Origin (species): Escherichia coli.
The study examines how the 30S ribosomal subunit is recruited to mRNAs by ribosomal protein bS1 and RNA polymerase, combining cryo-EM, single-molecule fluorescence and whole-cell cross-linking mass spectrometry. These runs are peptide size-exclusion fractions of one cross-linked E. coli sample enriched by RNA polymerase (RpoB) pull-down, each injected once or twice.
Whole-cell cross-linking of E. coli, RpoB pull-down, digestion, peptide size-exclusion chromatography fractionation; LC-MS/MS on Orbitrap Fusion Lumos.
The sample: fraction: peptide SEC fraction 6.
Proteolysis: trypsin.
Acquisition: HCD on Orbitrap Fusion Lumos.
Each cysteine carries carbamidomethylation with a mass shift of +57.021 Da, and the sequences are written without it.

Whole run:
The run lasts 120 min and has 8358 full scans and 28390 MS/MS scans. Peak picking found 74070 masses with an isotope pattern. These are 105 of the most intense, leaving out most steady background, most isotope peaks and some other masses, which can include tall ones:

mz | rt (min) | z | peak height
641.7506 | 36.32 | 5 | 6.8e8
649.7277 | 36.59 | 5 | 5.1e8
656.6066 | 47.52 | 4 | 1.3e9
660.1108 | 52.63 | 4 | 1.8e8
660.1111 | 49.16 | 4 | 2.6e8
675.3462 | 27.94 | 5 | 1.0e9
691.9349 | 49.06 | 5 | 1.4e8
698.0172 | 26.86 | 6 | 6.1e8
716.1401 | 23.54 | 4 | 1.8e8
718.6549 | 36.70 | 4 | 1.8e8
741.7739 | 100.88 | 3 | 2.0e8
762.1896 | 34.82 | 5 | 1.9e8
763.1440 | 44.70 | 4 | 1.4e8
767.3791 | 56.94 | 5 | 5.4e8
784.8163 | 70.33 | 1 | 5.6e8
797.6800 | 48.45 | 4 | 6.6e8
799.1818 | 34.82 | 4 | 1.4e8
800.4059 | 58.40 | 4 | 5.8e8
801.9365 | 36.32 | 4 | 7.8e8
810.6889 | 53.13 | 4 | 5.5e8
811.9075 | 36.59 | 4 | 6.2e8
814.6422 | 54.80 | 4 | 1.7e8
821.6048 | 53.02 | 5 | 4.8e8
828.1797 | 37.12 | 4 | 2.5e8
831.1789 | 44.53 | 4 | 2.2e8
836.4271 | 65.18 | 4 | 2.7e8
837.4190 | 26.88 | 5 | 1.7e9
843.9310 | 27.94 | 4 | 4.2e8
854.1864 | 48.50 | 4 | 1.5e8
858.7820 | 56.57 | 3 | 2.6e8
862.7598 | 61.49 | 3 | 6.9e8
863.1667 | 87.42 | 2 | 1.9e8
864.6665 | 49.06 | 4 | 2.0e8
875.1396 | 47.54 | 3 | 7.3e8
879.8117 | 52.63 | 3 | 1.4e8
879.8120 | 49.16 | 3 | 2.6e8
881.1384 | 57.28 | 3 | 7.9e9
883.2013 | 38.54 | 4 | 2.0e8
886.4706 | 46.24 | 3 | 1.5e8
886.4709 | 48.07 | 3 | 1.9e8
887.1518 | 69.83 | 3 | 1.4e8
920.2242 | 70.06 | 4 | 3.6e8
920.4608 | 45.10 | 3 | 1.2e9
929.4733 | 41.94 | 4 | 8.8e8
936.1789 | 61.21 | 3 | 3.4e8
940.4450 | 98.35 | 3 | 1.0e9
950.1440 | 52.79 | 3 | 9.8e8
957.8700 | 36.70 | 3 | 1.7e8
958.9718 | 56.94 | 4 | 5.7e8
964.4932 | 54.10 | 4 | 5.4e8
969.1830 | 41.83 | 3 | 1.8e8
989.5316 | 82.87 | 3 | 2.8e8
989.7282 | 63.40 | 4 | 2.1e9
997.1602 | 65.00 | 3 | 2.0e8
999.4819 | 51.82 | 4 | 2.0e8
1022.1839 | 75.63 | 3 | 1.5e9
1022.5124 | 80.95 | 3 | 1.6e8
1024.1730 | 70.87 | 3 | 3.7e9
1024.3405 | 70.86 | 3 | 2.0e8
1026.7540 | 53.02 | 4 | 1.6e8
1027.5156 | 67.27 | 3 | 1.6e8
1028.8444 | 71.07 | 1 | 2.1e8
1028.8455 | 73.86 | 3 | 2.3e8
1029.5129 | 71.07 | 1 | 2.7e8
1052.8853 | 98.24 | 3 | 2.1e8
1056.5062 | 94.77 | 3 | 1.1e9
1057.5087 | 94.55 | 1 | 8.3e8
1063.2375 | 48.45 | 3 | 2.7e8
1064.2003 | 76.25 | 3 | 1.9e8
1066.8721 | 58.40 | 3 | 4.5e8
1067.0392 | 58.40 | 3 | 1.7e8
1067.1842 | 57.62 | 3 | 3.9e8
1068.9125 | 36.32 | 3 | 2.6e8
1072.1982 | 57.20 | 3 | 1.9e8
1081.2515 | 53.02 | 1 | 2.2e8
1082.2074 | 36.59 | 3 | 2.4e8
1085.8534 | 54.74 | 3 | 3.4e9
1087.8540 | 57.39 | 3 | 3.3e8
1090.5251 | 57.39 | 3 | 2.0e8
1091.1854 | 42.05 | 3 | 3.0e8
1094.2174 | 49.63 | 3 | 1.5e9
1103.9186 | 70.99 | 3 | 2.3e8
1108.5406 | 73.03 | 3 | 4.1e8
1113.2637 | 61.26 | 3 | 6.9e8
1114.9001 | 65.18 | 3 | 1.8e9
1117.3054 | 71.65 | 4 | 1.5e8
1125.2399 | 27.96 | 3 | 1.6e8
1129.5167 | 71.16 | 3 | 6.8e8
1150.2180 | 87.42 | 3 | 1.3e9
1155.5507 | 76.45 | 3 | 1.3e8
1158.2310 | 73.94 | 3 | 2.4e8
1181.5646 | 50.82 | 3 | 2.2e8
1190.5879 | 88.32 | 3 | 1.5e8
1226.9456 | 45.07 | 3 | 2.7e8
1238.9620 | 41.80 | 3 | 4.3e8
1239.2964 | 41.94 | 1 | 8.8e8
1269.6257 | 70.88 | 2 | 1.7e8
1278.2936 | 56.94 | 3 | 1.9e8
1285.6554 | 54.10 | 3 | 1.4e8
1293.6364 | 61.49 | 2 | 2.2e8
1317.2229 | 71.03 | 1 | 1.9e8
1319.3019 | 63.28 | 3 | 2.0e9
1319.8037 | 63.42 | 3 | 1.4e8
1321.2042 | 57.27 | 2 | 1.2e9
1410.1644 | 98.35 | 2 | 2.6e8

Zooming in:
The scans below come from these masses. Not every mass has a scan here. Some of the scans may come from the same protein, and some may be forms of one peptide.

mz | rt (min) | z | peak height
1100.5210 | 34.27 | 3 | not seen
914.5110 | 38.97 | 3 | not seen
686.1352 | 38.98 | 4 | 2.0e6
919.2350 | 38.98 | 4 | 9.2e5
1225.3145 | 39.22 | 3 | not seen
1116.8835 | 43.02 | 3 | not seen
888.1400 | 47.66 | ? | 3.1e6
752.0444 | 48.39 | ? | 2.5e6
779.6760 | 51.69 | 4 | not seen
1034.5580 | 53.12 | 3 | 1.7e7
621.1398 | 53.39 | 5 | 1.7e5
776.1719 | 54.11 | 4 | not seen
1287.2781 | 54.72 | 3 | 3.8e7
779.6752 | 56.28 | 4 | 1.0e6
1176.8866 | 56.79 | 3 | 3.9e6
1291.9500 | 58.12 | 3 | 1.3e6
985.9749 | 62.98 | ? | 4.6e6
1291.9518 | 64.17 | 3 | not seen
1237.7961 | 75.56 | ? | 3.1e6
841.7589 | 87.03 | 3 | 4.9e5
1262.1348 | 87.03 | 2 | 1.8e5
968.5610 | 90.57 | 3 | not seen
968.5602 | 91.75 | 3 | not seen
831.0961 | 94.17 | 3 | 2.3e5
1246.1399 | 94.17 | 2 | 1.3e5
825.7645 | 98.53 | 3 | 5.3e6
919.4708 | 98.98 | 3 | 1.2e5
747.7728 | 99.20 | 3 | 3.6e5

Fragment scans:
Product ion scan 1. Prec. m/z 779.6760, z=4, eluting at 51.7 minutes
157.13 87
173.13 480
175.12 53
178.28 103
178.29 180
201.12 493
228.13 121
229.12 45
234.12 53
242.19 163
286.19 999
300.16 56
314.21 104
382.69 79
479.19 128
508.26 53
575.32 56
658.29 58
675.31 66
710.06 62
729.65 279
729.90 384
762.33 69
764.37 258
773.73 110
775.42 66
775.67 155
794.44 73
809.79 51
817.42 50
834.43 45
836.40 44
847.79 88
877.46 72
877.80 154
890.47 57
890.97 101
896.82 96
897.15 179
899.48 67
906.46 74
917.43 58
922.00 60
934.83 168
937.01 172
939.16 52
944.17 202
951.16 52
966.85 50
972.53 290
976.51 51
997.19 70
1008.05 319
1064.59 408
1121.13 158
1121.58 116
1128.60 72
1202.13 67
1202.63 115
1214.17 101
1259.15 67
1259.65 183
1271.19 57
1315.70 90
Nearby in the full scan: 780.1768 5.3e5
Peptide: unidentified

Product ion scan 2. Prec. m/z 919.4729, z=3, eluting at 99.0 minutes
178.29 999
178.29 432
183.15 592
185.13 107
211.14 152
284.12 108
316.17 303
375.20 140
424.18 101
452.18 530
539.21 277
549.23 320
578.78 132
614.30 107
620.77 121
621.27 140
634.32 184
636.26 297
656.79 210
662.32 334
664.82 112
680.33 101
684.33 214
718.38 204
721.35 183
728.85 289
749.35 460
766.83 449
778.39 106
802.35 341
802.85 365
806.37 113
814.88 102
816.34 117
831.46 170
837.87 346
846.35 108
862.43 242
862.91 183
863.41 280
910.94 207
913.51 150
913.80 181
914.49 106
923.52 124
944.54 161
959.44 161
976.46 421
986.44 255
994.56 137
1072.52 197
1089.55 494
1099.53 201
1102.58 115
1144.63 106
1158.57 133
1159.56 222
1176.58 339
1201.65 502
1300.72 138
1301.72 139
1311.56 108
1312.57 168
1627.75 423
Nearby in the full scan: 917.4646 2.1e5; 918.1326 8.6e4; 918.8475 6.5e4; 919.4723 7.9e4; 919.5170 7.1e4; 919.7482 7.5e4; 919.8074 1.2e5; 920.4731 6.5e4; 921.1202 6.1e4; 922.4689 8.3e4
Peptide: M[+15.9949]S[-18.0106]EGWNIAVLGATGAVGEALLETLAER - 0.20; alternatively M[+15.9949]SE[-18.0106]GWNIAVLGATGAVGEALLETLAER - 0.15; alternatively MS[-18.0106]EGW[+15.9949]NIAVLGATGAVGEALLETLAER - 0.05; alternatively something else - 0.60
These differ only in where the modification sits.
Source protein: USG-1 protein (usg, P08390), if the peptide is right
Ion assignments, assuming the first: 1201.65 is y11, 986.44 is b9, 718.38 is y6, 1099.53 is b10, 913.80 is parent-NH3^3, 831.46 is y7, 944.54 is y8, 375.20 is y3, 1301.72 is y12+i, 1300.72 is y12, 816.34 is b7, 1144.63 is y10

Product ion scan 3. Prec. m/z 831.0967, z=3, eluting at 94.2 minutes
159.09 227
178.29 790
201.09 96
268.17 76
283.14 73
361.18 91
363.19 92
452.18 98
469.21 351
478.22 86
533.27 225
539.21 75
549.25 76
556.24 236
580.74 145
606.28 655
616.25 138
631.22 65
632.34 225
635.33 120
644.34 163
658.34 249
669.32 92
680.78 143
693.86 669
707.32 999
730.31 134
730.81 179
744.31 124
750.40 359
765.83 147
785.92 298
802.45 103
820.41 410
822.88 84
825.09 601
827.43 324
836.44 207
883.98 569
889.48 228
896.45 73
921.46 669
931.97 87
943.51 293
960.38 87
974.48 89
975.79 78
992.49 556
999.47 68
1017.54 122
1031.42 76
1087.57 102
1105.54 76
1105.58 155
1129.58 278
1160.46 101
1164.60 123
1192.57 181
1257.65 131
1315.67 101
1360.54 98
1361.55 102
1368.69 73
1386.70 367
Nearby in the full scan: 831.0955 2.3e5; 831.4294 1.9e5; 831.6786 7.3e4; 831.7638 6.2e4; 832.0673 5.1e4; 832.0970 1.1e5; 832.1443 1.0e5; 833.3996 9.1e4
Peptide: LPLTLM[+15.9949]TLDDWALATITGADSEK - 0.99
Source protein: tRNA-modifying protein YgfZ (ygfZ, P0ADE8)
Ion assignments: 707.32 is y7, 921.46 is y9, 606.28 is y6, 825.09 is parent-H2O^3, 992.49 is y10, 820.41 is y8, 1386.70 is b12, 1129.58 is b10, 159.09 is imm. W, 1105.58 is y11, 1087.57 is y11-H2O, 1315.67 is b11, 363.19 is y3, 974.48 is y10-H2O, 478.22 is y4, 549.25 is y5, 1368.69 is b12-H2O

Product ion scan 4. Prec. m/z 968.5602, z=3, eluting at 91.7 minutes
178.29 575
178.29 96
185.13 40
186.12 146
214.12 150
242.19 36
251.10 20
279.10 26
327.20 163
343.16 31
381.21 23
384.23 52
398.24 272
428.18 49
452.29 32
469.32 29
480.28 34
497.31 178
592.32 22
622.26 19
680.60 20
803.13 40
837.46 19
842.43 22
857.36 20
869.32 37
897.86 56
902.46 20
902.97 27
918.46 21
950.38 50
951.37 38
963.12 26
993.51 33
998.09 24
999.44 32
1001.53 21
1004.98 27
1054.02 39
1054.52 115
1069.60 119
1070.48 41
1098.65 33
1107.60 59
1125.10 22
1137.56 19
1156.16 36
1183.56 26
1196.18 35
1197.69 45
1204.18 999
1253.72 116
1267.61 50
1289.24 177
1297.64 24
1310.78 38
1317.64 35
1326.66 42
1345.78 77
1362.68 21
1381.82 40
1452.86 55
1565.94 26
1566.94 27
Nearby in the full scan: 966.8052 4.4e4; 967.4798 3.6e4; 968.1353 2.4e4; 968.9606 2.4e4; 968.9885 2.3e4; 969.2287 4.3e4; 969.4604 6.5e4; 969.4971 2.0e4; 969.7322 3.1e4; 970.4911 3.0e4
Peptide: none found

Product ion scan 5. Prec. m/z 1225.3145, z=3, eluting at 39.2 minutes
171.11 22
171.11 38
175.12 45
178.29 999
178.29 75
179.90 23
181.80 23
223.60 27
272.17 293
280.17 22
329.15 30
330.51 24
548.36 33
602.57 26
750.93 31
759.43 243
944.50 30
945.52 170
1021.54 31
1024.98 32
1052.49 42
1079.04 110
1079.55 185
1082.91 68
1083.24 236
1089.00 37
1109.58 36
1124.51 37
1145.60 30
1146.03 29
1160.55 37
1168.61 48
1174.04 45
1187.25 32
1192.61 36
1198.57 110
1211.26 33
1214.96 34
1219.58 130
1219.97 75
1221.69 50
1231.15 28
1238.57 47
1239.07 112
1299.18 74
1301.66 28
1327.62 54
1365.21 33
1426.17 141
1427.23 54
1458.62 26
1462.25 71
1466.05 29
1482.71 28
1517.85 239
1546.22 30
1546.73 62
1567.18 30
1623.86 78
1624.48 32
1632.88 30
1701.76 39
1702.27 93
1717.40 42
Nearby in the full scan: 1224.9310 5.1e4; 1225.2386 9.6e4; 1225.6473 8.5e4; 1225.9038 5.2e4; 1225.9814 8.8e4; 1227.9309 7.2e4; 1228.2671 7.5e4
Peptide: VAAGEPLLAQQHIEGHYQVDPSLFKPNADFLLR - 0.90
Source protein: LexA repressor (lexA, P0A7C4)
Ion assignments: 759.43 is y13^2, 1517.85 is y13, 1079.55 is b20^2+i, 945.52 is y8, 1079.04 is b20^2, 1623.86 is y28^2, 1462.25 is y25^2, 1168.61 is y31^3, 175.12 is y1, 171.11 is b2, 1365.21 is b25^2, 548.36 is y4, 1021.54 is b19^2, 329.15 is internal AAGE, 1632.88 is y14

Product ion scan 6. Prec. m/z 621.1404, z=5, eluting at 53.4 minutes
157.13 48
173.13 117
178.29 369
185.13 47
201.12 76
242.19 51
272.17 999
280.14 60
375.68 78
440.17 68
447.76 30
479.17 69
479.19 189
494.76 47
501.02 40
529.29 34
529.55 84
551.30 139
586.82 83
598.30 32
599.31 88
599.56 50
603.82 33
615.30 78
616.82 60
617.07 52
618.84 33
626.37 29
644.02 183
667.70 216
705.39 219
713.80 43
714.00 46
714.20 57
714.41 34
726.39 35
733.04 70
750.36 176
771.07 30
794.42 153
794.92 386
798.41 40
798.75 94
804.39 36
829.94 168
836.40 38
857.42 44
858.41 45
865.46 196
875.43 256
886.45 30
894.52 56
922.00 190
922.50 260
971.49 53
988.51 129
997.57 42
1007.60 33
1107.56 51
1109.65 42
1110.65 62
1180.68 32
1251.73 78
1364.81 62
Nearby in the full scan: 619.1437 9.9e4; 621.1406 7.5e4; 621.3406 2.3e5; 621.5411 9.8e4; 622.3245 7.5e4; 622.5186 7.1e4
Peptide: TVINFDNAIIAAGSRPIQLPFIPHEDPR - 0.90
Source protein: Dihydrolipoyl dehydrogenase (lpdA, P0A9P2)
Ion assignments: 272.17 is y2, 875.43 is b8, 705.39 is y19^3, 667.70 is y18^3, 479.19 is internal PHED, 644.02 is y17^3, 750.36 is y6, 988.51 is b9, 173.13 is a2, 375.68 is y6^2, 201.12 is b2, 971.49 is b9-NH3, 1107.56 is y9, 858.41 is b8-NH3, 857.42 is b8-H2O, 804.39 is b7

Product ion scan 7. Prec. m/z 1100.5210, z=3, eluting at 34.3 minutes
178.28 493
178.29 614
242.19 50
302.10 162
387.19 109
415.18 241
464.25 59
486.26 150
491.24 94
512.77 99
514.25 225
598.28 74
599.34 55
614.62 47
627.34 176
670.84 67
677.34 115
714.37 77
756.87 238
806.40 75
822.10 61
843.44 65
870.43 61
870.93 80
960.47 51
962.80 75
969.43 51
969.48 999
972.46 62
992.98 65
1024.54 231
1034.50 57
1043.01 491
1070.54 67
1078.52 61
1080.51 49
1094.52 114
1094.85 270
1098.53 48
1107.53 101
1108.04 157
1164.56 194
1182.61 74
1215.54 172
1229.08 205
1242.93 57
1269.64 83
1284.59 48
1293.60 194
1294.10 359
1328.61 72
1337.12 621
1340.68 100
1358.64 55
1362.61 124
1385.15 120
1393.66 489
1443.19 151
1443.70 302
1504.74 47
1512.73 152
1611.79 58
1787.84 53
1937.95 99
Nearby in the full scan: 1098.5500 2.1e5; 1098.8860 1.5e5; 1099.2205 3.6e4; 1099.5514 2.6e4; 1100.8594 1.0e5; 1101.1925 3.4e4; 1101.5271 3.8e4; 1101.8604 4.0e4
Peptide: GEDIVLSEENEFPTQVGDASGTPHLSVGCVR - 0.99
Source protein: USG-1 protein (usg, P08390)
Ion assignments: 969.48 is y19^2, 1337.12 is y25^2, 1043.01 is y20^2, 1393.66 is y26^2, 1294.10 is y24^2+i, 1443.70 is y27^2+i, 1094.85 is parent-NH3^3, 415.18 is b4, 756.87 is y15^2, 1024.54 is y9, 514.25 is b5, 1229.08 is y23^2, 1164.56 is y22^2, 1293.60 is y24^2, 627.34 is b6, 1215.54 is b11, 302.10 is b3, 1108.04 is y21^2+i, 1512.73 is y15, 1443.19 is y27^2, 486.26 is a5, 1362.61 is b12, 1385.15 is y26-NH3^2, 677.34 is y6, 1094.52 is parent-H2O^3, 387.19 is a4, 1107.53 is y21^2, 1340.68 is y13, 1937.95 is y19, 512.77 is y9^2, 491.24 is y4, 1269.64 is y12, 870.93 is y17^2+i, 714.37 is b7, 806.40 is y16^2, 1182.61 is y11, 598.28 is internal PTQVGD, 1328.61 is y25-NH3^2, 670.84 is y13^2, 972.46 is b9, 870.43 is y17^2, 464.25 is y8^2, 1611.79 is y16, 1034.50 is y20-NH3^2, 599.34 is a6, 1787.84 is b16, 960.47 is y19-H2O^2, 1284.59 is y24-H2O^2, 1098.53 is y21-H2O^2

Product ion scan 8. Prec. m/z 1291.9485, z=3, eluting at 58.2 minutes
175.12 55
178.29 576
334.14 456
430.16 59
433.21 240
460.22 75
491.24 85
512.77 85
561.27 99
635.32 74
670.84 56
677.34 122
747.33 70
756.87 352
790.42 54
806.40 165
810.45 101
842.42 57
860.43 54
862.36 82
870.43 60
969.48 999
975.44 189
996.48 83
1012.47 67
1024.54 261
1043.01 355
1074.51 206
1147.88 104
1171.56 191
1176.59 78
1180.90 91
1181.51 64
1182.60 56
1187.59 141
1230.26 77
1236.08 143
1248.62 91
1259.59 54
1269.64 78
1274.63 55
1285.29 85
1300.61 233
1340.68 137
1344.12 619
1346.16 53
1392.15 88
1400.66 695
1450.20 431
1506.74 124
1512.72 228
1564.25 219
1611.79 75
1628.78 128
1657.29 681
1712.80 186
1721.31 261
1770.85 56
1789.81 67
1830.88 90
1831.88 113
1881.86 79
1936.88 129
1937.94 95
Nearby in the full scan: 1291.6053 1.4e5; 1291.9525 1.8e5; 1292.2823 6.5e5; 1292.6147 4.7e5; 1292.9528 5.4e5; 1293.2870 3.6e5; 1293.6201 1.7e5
Relative to scan 7, this peptide measures about 574.28 Da heavier. Recurring here: that scan's y15, y15^2, y16, y16^2, y17^2, y19, y19^2 and y20^2. Shifted by that mass: scan 7's b11 to 1789.81 (b16 here), b12 to 1936.88 (b17 here).
Peptide: DAFVQGEDIVLSEENE[+14.0157]FPTQVGDASGTPHLSVGCVR - 0.85; alternatively something else - 0.15
Source protein: USG-1 protein (usg, P08390)
Ion assignments: 969.48 is y19^2, 1400.66 is y26^2, 1657.29 is y31^2, 1344.12 is y25^2, 334.14 is b3, 1450.20 is y27^2, 1043.01 is y20^2, 756.87 is y15^2, 1024.54 is y9, 1721.31 is y32^2, 433.21 is b4, 1300.61 is y24^2, 1512.72 is y15, 1564.25 is y29^2, 1074.51 is b10, 1171.56 is y22^2, 975.44 is b9, 1712.80 is y32-NH3^2, 806.40 is y16^2, 1236.08 is y23^2, 1187.59 is b11, 1340.68 is y13, 1936.88 is b17, 1628.78 is y30^2, 1506.74 is y28^2, 677.34 is y6, 561.27 is b5, 1937.94 is y19, 1180.90 is y33^3, 1392.15 is y26-NH3^2, 512.77 is y9^2, 491.24 is y4, 862.36 is b8, 1269.64 is y12, 1611.79 is y16, 635.32 is y12^2, 747.33 is b7, 1789.81 is b16, 870.43 is y17^2, 430.16 is internal QGED, 670.84 is y13^2, 1182.60 is y11, 1770.85 is y33^2, 1274.63 is b12, 175.12 is y1, 790.42 is y7

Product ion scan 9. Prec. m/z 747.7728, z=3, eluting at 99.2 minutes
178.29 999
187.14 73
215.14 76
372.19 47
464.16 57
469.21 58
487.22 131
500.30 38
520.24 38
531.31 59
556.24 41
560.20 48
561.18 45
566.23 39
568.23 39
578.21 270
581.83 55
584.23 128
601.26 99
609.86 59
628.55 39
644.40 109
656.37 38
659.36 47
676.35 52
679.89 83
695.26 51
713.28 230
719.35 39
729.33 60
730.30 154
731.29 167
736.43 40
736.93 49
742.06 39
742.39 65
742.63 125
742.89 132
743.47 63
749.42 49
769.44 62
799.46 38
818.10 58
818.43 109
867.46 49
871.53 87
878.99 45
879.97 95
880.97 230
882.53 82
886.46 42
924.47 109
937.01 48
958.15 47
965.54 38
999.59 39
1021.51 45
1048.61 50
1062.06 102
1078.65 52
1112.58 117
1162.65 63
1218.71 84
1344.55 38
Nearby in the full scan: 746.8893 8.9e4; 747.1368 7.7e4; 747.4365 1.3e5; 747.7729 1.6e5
Peptide: LSLLNDILPVYQQVLAELAK as its M+1 isotope - 0.90
Ion assignments: 644.40 is y6, 871.53 is y8, 679.89 is y12^2, 882.53 is b8, 1162.65 is y10, 743.47 is y7, 769.44 is b7, 531.31 is y5, 581.83 is y10^2, 1078.65 is b10, 736.93 is y13^2+i, 736.43 is y13^2, 999.59 is y9, 500.30 is y9^2, 656.37 is b6

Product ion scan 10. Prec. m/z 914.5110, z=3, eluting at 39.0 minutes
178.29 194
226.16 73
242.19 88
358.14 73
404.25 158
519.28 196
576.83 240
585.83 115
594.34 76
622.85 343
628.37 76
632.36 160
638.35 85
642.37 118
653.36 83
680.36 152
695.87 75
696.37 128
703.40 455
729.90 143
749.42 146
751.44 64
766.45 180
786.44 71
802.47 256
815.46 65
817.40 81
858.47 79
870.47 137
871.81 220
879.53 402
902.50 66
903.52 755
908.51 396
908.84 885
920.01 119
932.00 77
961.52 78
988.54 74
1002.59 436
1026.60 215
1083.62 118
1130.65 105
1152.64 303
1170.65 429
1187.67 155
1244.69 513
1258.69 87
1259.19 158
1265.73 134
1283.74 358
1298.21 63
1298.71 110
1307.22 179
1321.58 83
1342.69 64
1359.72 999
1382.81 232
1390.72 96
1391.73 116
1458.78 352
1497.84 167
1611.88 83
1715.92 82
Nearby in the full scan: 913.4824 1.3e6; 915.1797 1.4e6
Peptide: KPLANELLFGSLVDGGQVTVALDKEK - 0.99
Source protein: ATP-dependent Clp protease ATP-binding subunit ClpA (clpA, P0ABI1)
Ion assignments: 1359.72 is y13, 908.84 is parent-NH3^3, 903.52 is y8, 1244.69 is y12, 703.40 is y6, 1002.59 is y9, 1170.65 is b11, 879.53 is b8, 908.51 is parent-H2O^3, 1283.74 is b12, 1458.78 is y14, 622.85 is y12^2, 1152.64 is b11-H2O, 802.47 is y7, 576.83 is b11-H2O^2, 1382.81 is b13, 871.81 is y25^3, 1026.60 is b9, 519.28 is y4, 766.45 is b7, 1307.22 is y25^2, 1497.84 is b14, 632.36 is y5, 1259.19 is y24^2+i, 404.25 is y3, 1187.67 is y11, 680.36 is y13^2, 749.42 is b14^2, 729.90 is y14^2, 870.47 is b17^2, 1265.73 is b12-H2O, 920.01 is b18^2, 1083.62 is b10, 642.37 is b12^2, 585.83 is b11^2, 1298.71 is y25-NH3^2, 1130.65 is y10, 1258.69 is y24^2, 638.35 is internal PLANEL, 1611.88 is b16, 653.36 is b6, 1715.92 is y17, 858.47 is y17^2, 961.52 is b19-H2O^2, 932.00 is y18^2, 594.34 is y11^2, 988.54 is y19^2, 358.14 is internal DGGQ, 226.16 is b2, 786.44 is y15^2, 1342.69 is y13-NH3, 1298.21 is b25^2

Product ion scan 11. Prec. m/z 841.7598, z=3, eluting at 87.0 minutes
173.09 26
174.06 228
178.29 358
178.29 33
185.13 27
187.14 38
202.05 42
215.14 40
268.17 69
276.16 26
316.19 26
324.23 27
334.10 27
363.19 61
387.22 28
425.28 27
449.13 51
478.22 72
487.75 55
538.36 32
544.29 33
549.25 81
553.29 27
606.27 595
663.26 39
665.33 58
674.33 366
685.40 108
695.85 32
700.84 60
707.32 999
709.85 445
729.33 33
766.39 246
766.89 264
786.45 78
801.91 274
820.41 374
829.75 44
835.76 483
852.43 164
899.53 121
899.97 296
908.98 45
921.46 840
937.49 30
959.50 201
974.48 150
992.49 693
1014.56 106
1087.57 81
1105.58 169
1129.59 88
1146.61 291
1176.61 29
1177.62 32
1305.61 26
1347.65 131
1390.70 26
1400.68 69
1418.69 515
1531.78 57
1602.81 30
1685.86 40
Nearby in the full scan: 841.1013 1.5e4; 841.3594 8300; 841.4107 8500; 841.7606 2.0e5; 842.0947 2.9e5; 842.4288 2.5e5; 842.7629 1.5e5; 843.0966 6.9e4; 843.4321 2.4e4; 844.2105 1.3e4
Relative to scan 3, the neutral mass is about 31.99 Da heavier. The peaks in common include that scan's y4, y5, y6, y7, y8, y9, y10 and y11. Shifted by that mass: that scan's b11 to 1347.65, b12 to 1418.69.
Peptide: LPLTLM[+15.9949]TLDDW[+31.9898]ALATITGADSEK - 0.85; alternatively PLLTLM[+15.9949]TLDDW[+31.9898]ALATITGADSEK - 0.05
These differ by one swap of neighbours.
Source protein: tRNA-modifying protein YgfZ (ygfZ, P0ADE8)
Ion assignments, assuming the first: 707.32 is y7, 921.46 is y9, 992.49 is y10, 606.27 is y6, 1418.69 is b12, 835.76 is parent-H2O^3, 820.41 is y8, 1105.58 is y11, 974.48 is y10-H2O, 1347.65 is b11, 899.53 is b8, 685.40 is b6, 1014.56 is b9, 1129.59 is b10, 549.25 is y5, 1087.57 is y11-H2O, 786.45 is b7, 478.22 is y4, 1400.68 is b12-H2O, 363.19 is y3, 1531.78 is b13, 487.75 is y10-H2O^2, 449.13 is internal DDW[+31.9898], 215.14 is internal LT, 1685.86 is b15-H2O, 187.14 is internal LT-CO, 544.29 is y11-H2O^2, 1177.62 is y12+i, 538.36 is b5, 1602.81 is b14, 1176.61 is y12, 387.22 is internal ATIT, 334.10 is internal DW[+31.9898], 425.28 is b4, 185.13 is internal AL, 324.23 is b3, 553.29 is y11^2, 316.19 is internal TIT, 276.16 is y2, 173.09 is y3-H2O^2, 1390.70 is a12

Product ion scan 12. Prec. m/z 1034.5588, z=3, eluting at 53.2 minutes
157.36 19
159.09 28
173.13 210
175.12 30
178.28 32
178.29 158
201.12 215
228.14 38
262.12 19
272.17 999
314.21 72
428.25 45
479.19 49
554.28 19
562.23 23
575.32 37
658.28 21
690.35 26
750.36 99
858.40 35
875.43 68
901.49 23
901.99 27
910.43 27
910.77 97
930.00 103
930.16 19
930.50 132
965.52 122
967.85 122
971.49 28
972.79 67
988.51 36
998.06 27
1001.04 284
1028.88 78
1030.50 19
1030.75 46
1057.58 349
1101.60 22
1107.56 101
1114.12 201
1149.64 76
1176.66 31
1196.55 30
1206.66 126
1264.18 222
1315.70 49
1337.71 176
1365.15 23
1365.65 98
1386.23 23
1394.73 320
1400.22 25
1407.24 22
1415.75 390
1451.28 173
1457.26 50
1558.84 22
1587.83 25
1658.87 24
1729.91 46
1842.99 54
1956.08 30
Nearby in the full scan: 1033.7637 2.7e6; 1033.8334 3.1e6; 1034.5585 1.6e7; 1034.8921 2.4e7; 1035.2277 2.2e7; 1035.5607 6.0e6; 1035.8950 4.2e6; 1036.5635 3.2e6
The same neutral mass as scan 6, at another charge and at about the same time. The peaks in common include scan 6's b2, b8, b9, y2, y6 and y9.
Peptide: TVINFDNAIIAAGSRPIQLPFIPHEDPR - 0.99
Source protein: Dihydrolipoyl dehydrogenase (lpdA, P0A9P2)
Ion assignments: 272.17 is y2, 1415.75 is b26^2, 1057.58 is y19^2, 1394.73 is y25^2, 1001.04 is y18^2, 1264.18 is y23^2, 201.12 is b2, 173.13 is a2, 1114.12 is y20^2, 1337.71 is y24^2, 1451.28 is y26^2, 930.50 is y16^2+i, 1206.66 is y22^2, 965.52 is y17^2, 967.85 is y26^3, 930.00 is y16^2, 1107.56 is y9, 750.36 is y6, 1028.88 is parent-NH3^3, 1149.64 is y21^2, 314.21 is b3, 875.43 is b8, 479.19 is internal PHED, 428.25 is b4, 228.14 is internal IN, 575.32 is b5, 988.51 is b9, 858.40 is b8-NH3, 1176.66 is b22^2, 175.12 is y1, 971.49 is b9-NH3, 901.99 is y15^2+i, 998.06 is b19^2, 690.35 is b6, 1386.23 is y25-NH3^2, 901.49 is y15^2, 1101.60 is b10, 1407.24 is b26-NH3^2, 1558.84 is y13, 262.12 is internal NF, 554.28 is y9^2, 930.16 is y25^3

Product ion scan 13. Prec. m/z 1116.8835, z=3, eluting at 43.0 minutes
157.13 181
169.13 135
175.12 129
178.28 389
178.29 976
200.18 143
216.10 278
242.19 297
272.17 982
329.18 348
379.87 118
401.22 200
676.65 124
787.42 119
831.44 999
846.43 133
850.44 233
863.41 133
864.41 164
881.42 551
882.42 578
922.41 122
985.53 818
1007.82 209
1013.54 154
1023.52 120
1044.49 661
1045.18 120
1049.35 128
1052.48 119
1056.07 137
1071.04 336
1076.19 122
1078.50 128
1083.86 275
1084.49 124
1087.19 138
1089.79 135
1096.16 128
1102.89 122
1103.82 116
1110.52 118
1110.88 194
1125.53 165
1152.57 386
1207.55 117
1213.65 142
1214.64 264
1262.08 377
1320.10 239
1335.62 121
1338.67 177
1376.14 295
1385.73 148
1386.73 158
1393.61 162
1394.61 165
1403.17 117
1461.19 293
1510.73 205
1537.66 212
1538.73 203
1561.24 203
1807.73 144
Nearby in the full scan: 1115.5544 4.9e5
Peptide: TNLVGLLDGYFHHEADVEGGQHLNVNVMNR - 0.90
Source protein: PFL-like enzyme TdcE (tdcE, P42632)
Ion assignments: 1262.08 is y22^2, 329.18 is b3, 1376.14 is y24^2, 1461.19 is y26^2, 216.10 is b2, 1510.73 is y27^2, 1110.88 is parent-H2O^3, 1338.67 is y12, 846.43 is y7, 175.12 is y1, 1078.50 is y19^2, 1045.18 is y28^3

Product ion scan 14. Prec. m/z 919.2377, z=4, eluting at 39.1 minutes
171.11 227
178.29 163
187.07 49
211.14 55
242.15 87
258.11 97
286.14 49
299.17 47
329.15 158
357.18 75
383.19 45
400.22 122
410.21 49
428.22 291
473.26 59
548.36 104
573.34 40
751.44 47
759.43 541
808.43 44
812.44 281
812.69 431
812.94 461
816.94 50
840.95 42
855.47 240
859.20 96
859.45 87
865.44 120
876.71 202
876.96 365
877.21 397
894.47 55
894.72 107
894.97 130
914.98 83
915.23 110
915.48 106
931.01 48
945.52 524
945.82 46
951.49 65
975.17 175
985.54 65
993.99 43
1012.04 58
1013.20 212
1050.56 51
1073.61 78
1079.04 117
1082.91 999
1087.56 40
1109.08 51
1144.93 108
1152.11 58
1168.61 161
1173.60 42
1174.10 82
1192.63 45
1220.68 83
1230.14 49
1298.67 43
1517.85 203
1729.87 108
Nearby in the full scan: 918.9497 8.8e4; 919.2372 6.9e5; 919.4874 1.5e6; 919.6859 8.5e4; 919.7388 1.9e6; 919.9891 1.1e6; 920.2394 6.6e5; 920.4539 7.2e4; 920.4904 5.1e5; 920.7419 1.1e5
The same neutral mass as scan 5, in a different charge state and at about the same time. Recurring here: that scan's b2, b20^2, y4, y8, y13, y13^2 and y31^3.
Peptide: VAAGEPLLAQQHIEGHYQVDPSLFKPNADFLLR - 0.99
Source protein: LexA repressor (lexA, P0A7C4)
Ion assignments: 1082.91 is y28^3, 759.43 is y13^2, 945.52 is y8, 877.21 is y31^4+2i, 876.96 is y31^4+i, 428.22 is b5, 171.11 is b2, 1517.85 is y13, 876.71 is y31^4, 975.17 is y25^3, 1168.61 is y31^3, 329.15 is internal AAGE, 894.97 is y32^4+2i, 400.22 is a5, 1079.04 is b20^2, 915.23 is parent-NH3^4+i, 1144.93 is y30^3, 894.72 is y32^4+i, 915.48 is parent-NH3^4+2i, 548.36 is y4, 258.11 is internal AGE, 242.15 is b3, 914.98 is parent-NH3^4, 1220.68 is y10, 1174.10 is y20^2+i, 1073.61 is y9, 951.49 is y24^3, 473.26 is y8^2, 1012.04 is y17^2, 894.47 is y32^4, 211.14 is internal PL, 1109.08 is y19^2, 1050.56 is y27^3, 816.94 is y14^2, 410.21 is b5-H2O, 1230.14 is y21^2, 187.07 is internal GE, 751.44 is b8, 299.17 is b4, 808.43 is y14-NH3^2, 1298.67 is y22^2, 1173.60 is y20^2, 573.34 is internal PSLFK

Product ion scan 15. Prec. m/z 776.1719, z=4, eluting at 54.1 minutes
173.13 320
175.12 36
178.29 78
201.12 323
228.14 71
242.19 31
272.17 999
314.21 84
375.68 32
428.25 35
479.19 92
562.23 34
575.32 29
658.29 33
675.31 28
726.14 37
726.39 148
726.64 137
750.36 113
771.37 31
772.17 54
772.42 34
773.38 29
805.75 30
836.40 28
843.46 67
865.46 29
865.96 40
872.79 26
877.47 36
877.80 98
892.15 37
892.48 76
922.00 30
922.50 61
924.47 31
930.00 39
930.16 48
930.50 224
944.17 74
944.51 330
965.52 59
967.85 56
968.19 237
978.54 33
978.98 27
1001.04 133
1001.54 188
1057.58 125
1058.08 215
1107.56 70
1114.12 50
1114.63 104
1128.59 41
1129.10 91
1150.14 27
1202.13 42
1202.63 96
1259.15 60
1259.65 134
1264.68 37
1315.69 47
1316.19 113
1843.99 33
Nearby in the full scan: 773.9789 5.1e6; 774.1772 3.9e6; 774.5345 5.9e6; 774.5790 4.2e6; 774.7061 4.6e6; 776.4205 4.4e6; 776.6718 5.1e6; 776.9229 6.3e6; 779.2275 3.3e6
The same neutral mass as scan 12, in a different charge state. Shared peaks include scan 12's y9, y16^2, y17^2, y18^2, y19^2, y20^2, y25^3 and y26^3.
Peptide: TVINFDNAIIAAGSRPIQLPFIPHEDPR - 0.99
Source protein: Dihydrolipoyl dehydrogenase (lpdA, P0A9P2)
Ion assignments: 272.17 is y2, 201.12 is b2, 173.13 is a2, 1058.08 is y19^2+i, 1001.54 is y18^2+i, 1001.04 is y18^2, 1057.58 is y19^2, 750.36 is y6, 1114.63 is y20^2+i, 1202.63 is y10-H2O, 479.19 is internal PHED, 314.21 is b3, 892.48 is y15-H2O^2, 944.17 is b26^3, 228.14 is internal IN, 1107.56 is y9, 965.52 is y17^2, 967.85 is y26^3, 1114.12 is y20^2, 930.16 is y25^3, 930.00 is y16^2, 892.15 is y24^3, 726.14 is y26^4, 175.12 is y1, 428.25 is b4, 772.42 is b15^2, 375.68 is y6^2, 575.32 is b5

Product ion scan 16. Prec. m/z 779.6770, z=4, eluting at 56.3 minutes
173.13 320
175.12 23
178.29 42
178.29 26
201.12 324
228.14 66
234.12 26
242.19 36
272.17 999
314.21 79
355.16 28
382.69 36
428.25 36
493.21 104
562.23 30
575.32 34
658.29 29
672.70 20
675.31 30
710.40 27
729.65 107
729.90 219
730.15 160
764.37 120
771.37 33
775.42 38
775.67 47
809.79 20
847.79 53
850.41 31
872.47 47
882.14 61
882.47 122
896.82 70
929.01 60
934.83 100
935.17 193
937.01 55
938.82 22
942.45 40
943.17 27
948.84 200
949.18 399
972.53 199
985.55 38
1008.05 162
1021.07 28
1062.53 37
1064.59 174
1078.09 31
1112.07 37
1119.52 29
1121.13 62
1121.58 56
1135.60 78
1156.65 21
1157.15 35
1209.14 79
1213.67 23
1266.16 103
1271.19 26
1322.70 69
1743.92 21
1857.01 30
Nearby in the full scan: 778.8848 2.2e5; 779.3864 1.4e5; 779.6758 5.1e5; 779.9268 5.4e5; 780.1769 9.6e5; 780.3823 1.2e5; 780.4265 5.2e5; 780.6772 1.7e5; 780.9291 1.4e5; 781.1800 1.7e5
Against scan 6, this peptide measures about 14.01 Da heavier. The peaks in common include that scan's b2 and y2. Moved by the same mass, divided by the ion's charge: that scan's y6 to 764.37, y6^2 to 382.69, y9 to 1121.58.
Peptide: TVINFDNAIIAAGSRPIQLPFIPHE[+14.0157]DPR - 0.60; alternatively TVINFDNAIIAAGSRPIQLPFIPHED[+14.0157]PR - 0.25; alternatively something else - 0.15
These differ only in where the modification sits.
Source protein: Dihydrolipoyl dehydrogenase (lpdA, P0A9P2)
Ion assignments, assuming the first: 272.17 is y2, 949.18 is b26^3+i, 201.12 is b2, 173.13 is a2, 729.90 is y12-NH3^2, 948.84 is b26^3, 972.53 is y17^2, 935.17 is y25^3+i, 1064.59 is y19^2, 1008.05 is y18^2, 764.37 is y6, 729.65 is y26^4, 493.21 is internal PHE[+14.0157]D, 934.83 is y25^3, 314.21 is b3, 896.82 is y24^3, 228.14 is internal IN, 1121.13 is y20^2, 1121.58 is y9, 937.01 is y16^2, 847.79 is y23^3, 775.67 is parent-NH3^4+i, 775.42 is parent-NH3^4, 382.69 is y6^2, 428.25 is b4, 1157.15 is y21^2+i, 575.32 is b5, 1271.19 is y23^2, 175.12 is y1, 1213.67 is y22^2, 1156.65 is y21^2

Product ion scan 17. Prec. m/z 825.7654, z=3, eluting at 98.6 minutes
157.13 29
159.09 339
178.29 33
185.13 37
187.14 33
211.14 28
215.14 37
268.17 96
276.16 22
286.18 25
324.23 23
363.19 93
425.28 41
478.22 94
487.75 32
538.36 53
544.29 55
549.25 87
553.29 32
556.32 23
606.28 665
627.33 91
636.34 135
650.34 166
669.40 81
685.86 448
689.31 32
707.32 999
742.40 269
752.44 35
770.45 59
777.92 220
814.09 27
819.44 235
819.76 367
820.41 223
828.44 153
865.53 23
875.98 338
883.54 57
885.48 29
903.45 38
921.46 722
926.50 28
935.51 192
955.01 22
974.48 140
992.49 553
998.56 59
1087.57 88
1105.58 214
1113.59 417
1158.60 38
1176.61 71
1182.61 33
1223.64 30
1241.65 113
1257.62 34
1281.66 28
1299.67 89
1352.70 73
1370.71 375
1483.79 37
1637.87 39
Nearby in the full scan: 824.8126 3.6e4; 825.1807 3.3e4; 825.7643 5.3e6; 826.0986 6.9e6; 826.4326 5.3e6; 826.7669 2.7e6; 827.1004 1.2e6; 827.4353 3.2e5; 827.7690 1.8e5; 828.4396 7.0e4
Relative to scan 3, this peptide measures about 15.99 Da lighter. The peaks in common include that scan's y4, y5, y6, y7, y8, y9, y10 and y11. Shifted by that mass: scan 3's b10 to 1113.59, b11 to 1299.67, b12 to 1370.71.
Peptide: LPLTLMTLDDWALATITGADSEK - 0.90; alternatively PLLTLMTLDDWALATITGADSEK - 0.05
These differ by one swap of neighbours.
Source protein: tRNA-modifying protein YgfZ (ygfZ, P0ADE8)
Ion assignments, assuming the first: 707.32 is y7, 921.46 is y9, 606.28 is y6, 992.49 is y10, 1113.59 is b10, 1370.71 is b12, 819.76 is parent-H2O^3, 159.09 is imm. W, 820.41 is y8, 1105.58 is y11, 974.48 is y10-H2O, 268.17 is internal LAT-H2O, 478.22 is y4, 363.19 is y3, 1299.67 is b11, 1087.57 is y11-H2O, 549.25 is y5, 669.40 is b6, 1352.70 is b12-H2O, 1176.61 is y12, 770.45 is b7, 998.56 is b9, 883.54 is b8, 544.29 is y11-H2O^2, 538.36 is b5, 425.28 is b4, 1637.87 is b15-H2O, 1158.60 is y12-H2O, 903.45 is y9-H2O, 185.13 is internal AL, 1483.79 is b13, 215.14 is internal LT, 752.44 is b7-H2O, 187.14 is internal LT-CO, 553.29 is y11^2, 689.31 is y7-H2O, 487.75 is y10-H2O^2, 157.13 is internal AL-CO, 211.14 is b2, 1281.66 is b11-H2O, 286.18 is internal LAT, 865.53 is b8-H2O, 324.23 is b3, 556.32 is internal PLTLM, 276.16 is y2

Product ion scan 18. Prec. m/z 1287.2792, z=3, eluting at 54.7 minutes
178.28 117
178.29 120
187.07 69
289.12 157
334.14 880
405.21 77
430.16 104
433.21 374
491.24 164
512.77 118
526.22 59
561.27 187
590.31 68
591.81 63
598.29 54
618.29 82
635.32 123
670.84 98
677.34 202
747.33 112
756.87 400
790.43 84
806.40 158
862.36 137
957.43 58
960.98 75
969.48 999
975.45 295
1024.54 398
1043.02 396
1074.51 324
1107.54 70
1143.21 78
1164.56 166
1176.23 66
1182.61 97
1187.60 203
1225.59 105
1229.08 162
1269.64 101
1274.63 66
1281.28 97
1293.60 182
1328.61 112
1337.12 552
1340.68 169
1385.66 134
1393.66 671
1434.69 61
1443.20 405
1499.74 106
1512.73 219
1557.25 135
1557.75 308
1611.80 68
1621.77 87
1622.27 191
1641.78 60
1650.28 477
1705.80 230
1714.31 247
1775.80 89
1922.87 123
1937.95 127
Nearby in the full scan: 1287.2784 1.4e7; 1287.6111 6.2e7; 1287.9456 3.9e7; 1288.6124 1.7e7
Compared with scan 8, this peptide measures about 14.01 Da lighter. The peaks in common include that scan's y13^2, y15, y15^2, y16, y16^2, y19, y19^2 and y20^2. Moved by the same mass, divided by the ion's charge: scan 8's b16 to 1775.80, b17 to 1922.87, y22^2 to 1164.56, y23^2 to 1229.08, y24^2 to 1293.60.
Peptide: DAFVQGEDIVLSEENEFPTQVGDASGTPHLSVGCVR - 0.99
Source protein: USG-1 protein (usg, P08390)
Ion assignments: 969.48 is y19^2, 334.14 is b3, 1393.66 is y26^2, 1337.12 is y25^2, 1650.28 is y31^2, 1443.20 is y27^2, 756.87 is y15^2, 1024.54 is y9, 1043.02 is y20^2, 433.21 is b4, 1074.51 is b10, 1557.75 is y29^2+i, 975.45 is b9, 1714.31 is y32^2, 1705.80 is y32-NH3^2, 1512.73 is y15, 1187.60 is b11, 677.34 is y6, 1622.27 is y30^2+i, 561.27 is b5, 1293.60 is y24^2, 1340.68 is y13, 1164.56 is y22^2, 491.24 is y4, 1229.08 is y23^2, 806.40 is y16^2, 862.36 is b8, 1557.25 is y29^2, 1385.66 is b13-H2O, 1937.95 is y19, 635.32 is y12^2, 1922.87 is b17, 512.77 is y9^2, 1328.61 is y25-NH3^2, 747.33 is b7, 1499.74 is y28^2, 430.16 is internal QGED, 1269.64 is y12, 670.84 is y13^2, 1281.28 is parent-H2O^3, 1182.61 is y11, 1775.80 is b16, 1621.77 is y30^2, 790.43 is y7, 618.29 is b6, 405.21 is a4, 960.98 is y19-NH3^2, 1107.54 is y21^2, 187.07 is b2, 590.31 is y5, 1611.80 is y16, 1176.23 is y33^3, 1274.63 is b12, 591.81 is y11^2, 1434.69 is y27-NH3^2, 1641.78 is y31-NH3^2, 957.43 is b9-H2O, 598.29 is internal PTQVGD

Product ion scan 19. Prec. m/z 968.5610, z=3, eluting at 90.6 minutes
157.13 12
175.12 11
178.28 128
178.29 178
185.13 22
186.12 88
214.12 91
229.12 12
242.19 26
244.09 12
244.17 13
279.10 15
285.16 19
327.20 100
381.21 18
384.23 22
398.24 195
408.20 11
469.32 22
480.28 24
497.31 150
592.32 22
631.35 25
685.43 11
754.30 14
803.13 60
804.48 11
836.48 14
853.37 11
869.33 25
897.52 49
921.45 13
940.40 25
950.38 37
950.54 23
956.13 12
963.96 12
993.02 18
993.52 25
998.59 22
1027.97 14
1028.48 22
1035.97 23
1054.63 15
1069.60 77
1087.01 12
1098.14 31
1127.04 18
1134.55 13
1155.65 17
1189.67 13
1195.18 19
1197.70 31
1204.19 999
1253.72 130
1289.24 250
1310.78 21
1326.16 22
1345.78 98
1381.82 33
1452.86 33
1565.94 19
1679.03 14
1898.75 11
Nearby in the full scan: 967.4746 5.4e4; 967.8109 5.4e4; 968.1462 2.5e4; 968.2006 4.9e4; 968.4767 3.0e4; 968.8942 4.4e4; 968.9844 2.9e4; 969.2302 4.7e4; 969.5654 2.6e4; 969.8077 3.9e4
Peptide: NVIAVPDSLTSQLLAALKPLID[+14.0157]QGGLSR - 0.55; alternatively NVIAVPDSLTSQLLAALKPLIDQGGLSR[+14.0157] - 0.20; alternatively something else - 0.25
These differ only in where the modification sits.
Source protein: USG-1 protein (usg, P08390), if the peptide is right
Ion assignments, assuming the first: 1204.19 is y23^2, 1289.24 is y25^2, 398.24 is b4, 497.31 is b5, 1253.72 is y24^2, 327.20 is b3, 1345.78 is y26^2, 214.12 is b2, 186.12 is a2, 1069.60 is y10, 897.52 is y26^3, 1381.82 is y13, 1452.86 is y14, 1197.70 is y11, 1098.14 is y21^2, 242.19 is internal LK, 480.28 is b5-NH3, 469.32 is a5, 185.13 is internal IA, 1310.78 is y12, 1565.94 is y15, 1195.18 is y23-H2O^2, 381.21 is b4-NH3, 1155.65 is y22^2, 1054.63 is y20^2, 1679.03 is y16, 157.13 is internal IA-CO, 175.12 is y1

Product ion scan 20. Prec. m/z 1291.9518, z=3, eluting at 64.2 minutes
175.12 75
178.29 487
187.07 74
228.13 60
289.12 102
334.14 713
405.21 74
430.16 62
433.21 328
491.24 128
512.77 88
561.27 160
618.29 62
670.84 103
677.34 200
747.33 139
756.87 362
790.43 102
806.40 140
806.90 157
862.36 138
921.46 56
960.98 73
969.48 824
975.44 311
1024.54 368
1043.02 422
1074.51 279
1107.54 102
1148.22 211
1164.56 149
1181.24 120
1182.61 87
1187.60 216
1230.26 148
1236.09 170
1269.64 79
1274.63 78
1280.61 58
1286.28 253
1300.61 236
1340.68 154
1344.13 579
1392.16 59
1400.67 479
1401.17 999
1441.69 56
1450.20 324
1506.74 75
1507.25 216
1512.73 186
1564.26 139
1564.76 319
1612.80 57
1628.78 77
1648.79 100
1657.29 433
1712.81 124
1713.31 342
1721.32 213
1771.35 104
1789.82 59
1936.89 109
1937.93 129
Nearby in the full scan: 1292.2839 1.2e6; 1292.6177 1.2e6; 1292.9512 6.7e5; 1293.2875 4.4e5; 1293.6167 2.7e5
Same precursor as scan 8, but 6 min later. A modification may sit on another residue here, which would move the fragments between the two sites. Recurring here: scan 8's y25^2, y26^2, y27^2, y28^2, y29^2, y30^2, y31^2 and y32^2.
Peptide: DAFVQGEDIVLSEE[+14.0157]NEFPTQVGDASGTPHLSVGCVR - 0.80; alternatively DAFVQGEDIVLSE[+14.0157]ENEFPTQVGDASGTPHLSVGCVR - 0.05
These differ only in where the modification sits.
Source protein: USG-1 protein (usg, P08390)
Ion assignments, assuming the first: 1401.17 is y26^2+i, 969.48 is y19^2, 334.14 is b3, 1344.13 is y25^2, 1400.67 is y26^2, 1657.29 is y31^2, 1043.02 is y20^2, 1024.54 is y9, 756.87 is y15^2, 1713.31 is y32-NH3^2+i, 433.21 is b4, 1450.20 is y27^2, 1564.76 is y29^2+i, 975.44 is b9, 1074.51 is b10, 1286.28 is parent-NH3^3, 1300.61 is y24^2, 1187.60 is b11, 1507.25 is y28^2+i, 1721.32 is y32^2, 677.34 is y6, 1512.73 is y15, 1236.09 is y23^2, 561.27 is b5, 806.90 is y16^2+i, 1340.68 is y13, 1164.56 is y22^2, 806.40 is y16^2, 747.33 is b7, 1564.26 is y29^2, 862.36 is b8, 491.24 is y4, 1712.81 is y32-NH3^2, 1936.89 is b17, 670.84 is y13^2, 1107.54 is y21^2, 790.43 is y7, 1648.79 is y31-NH3^2, 512.77 is y9^2, 1182.61 is y11, 1269.64 is y12, 1274.63 is b12, 1628.78 is y30^2, 1506.74 is y28^2, 175.12 is y1, 405.21 is a4, 187.07 is b2, 960.98 is y19-NH3^2, 430.16 is internal QGED, 618.29 is b6, 228.13 is internal VQ, 1789.82 is b16, 1392.16 is y26-NH3^2, 1441.69 is y27-NH3^2

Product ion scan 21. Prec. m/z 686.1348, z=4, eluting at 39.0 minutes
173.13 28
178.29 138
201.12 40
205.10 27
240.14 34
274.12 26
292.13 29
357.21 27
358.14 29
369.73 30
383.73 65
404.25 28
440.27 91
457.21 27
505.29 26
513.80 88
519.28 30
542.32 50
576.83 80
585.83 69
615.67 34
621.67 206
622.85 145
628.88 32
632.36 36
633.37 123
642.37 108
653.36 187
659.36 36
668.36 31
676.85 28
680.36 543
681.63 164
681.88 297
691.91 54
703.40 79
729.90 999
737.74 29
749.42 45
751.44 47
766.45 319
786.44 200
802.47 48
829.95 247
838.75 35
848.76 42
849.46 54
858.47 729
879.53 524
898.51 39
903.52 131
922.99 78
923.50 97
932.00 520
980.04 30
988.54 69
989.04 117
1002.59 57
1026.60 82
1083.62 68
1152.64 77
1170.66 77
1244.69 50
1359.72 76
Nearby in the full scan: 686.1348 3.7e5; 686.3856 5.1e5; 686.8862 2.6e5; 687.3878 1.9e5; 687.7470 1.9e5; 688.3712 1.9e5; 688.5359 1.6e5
The same neutral mass as scan 10, at another charge and at about the same time. The peaks in common include scan 10's y12^2, y13, y13^2, y14^2, y15^2, y17^2, y18^2 and y19^2.
Peptide: KPLANELLFGSLVDGGQVTVALDKEK - 0.99
Source protein: ATP-dependent Clp protease ATP-binding subunit ClpA (clpA, P0ABI1)
Ion assignments: 729.90 is y14^2, 858.47 is y17^2, 680.36 is y13^2, 879.53 is b8, 932.00 is y18^2, 766.45 is b7, 681.88 is parent-NH3^4, 829.95 is y16^2, 621.67 is y18^3, 786.44 is y15^2, 653.36 is b6, 681.63 is parent-H2O^4, 622.85 is y12^2, 903.52 is y8, 633.37 is b12-H2O^2, 989.04 is y19^2+i, 642.37 is b12^2, 923.50 is y18-H2O^2+i, 440.27 is b8^2, 513.80 is b9^2, 1026.60 is b9, 576.83 is b11-H2O^2, 703.40 is y6, 922.99 is y18-H2O^2, 1170.66 is b11, 1152.64 is b11-H2O, 1359.72 is y13, 585.83 is b11^2, 988.54 is y19^2, 1083.62 is b10, 383.73 is b7^2, 1002.59 is y9, 849.46 is y17-H2O^2, 691.91 is b13^2, 542.32 is b10^2, 1244.69 is y12, 802.47 is y7, 749.42 is b14^2, 201.12 is internal SL, 632.36 is y5, 659.36 is y19^3, 519.28 is y4, 980.04 is y19-NH3^2, 292.13 is internal FGS, 358.14 is internal DGGQ, 404.25 is y3, 173.13 is internal SL-CO, 357.21 is internal LDK, 205.10 is internal FG, 274.12 is internal FGS-H2O, 505.29 is b9-NH3^2

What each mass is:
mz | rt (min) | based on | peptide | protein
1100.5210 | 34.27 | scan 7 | GEDIVLSEENEFPTQVGDASGTPHLSVGCVR | usg
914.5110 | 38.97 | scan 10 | KPLANELLFGSLVDGGQVTVALDKEK | clpA
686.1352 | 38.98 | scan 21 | KPLANELLFGSLVDGGQVTVALDKEK | clpA
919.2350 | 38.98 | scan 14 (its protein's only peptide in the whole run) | VAAGEPLLAQQHIEGHYQVDPSLFKPNADFLLR | lexA (rests on one peptide)
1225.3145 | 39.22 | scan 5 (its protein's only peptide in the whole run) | VAAGEPLLAQQHIEGHYQVDPSLFKPNADFLLR | lexA (rests on one peptide)
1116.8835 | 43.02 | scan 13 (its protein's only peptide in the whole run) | TNLVGLLDGYFHHEADVEGGQHLNVNVMNR | tdcE (rests on one peptide)
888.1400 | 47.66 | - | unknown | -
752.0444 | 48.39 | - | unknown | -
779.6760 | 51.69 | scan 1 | unknown | -
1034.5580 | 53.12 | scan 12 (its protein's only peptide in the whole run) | TVINFDNAIIAAGSRPIQLPFIPHEDPR | lpdA (rests on one peptide)
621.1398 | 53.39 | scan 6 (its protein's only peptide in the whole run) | TVINFDNAIIAAGSRPIQLPFIPHEDPR | lpdA (rests on one peptide)
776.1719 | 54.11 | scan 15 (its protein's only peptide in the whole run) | TVINFDNAIIAAGSRPIQLPFIPHEDPR | lpdA (rests on one peptide)
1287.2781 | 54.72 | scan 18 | DAFVQGEDIVLSEENEFPTQVGDASGTPHLSVGCVR | usg
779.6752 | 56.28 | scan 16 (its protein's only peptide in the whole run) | TVINFDNAIIAAGSRPIQLPFIPHE[+14.0157]DPR (site uncertain) | lpdA (rests on one peptide)
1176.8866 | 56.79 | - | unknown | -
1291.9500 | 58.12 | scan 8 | DAFVQGEDIVLSEENE[+14.0157]FPTQVGDASGTPHLSVGCVR | usg
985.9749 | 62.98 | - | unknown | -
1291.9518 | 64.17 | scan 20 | DAFVQGEDIVLSEE[+14.0157]NEFPTQVGDASGTPHLSVGCVR (site uncertain) | usg
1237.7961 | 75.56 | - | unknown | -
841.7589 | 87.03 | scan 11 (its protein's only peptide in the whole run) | LPLTLM[+15.9949]TLDDW[+31.9898]ALATITGADSEK | ygfZ (rests on one peptide)
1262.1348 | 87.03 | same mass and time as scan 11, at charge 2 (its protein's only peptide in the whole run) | LPLTLM[+15.9949]TLDDW[+31.9898]ALATITGADSEK | ygfZ (rests on one peptide)
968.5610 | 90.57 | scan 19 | NVIAVPDSLTSQLLAALKPLID[+14.0157]QGGLSR (uncertain) | usg, if the peptide is right
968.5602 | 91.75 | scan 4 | unknown | -
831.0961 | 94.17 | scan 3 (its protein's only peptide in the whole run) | LPLTLM[+15.9949]TLDDWALATITGADSEK | ygfZ (rests on one peptide)
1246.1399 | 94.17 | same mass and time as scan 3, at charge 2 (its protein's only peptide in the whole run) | LPLTLM[+15.9949]TLDDWALATITGADSEK | ygfZ (rests on one peptide)
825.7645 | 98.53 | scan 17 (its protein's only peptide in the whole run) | LPLTLMTLDDWALATITGADSEK | ygfZ (rests on one peptide)
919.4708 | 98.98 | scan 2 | M[+15.9949]S[-18.0106]EGWNIAVLGATGAVGEALLETLAER (only a guess) | usg, if the peptide is right
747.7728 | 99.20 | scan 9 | LSLLNDILPVYQQVLAELAK as its M+1 isotope | -

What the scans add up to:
- Scans 7, 8, 18 and 20: 2 peptides of USG-1 protein (usg, P08390). These scans cover residues 263-298 of its 337 residues. Scans 2 and 19 may belong here too.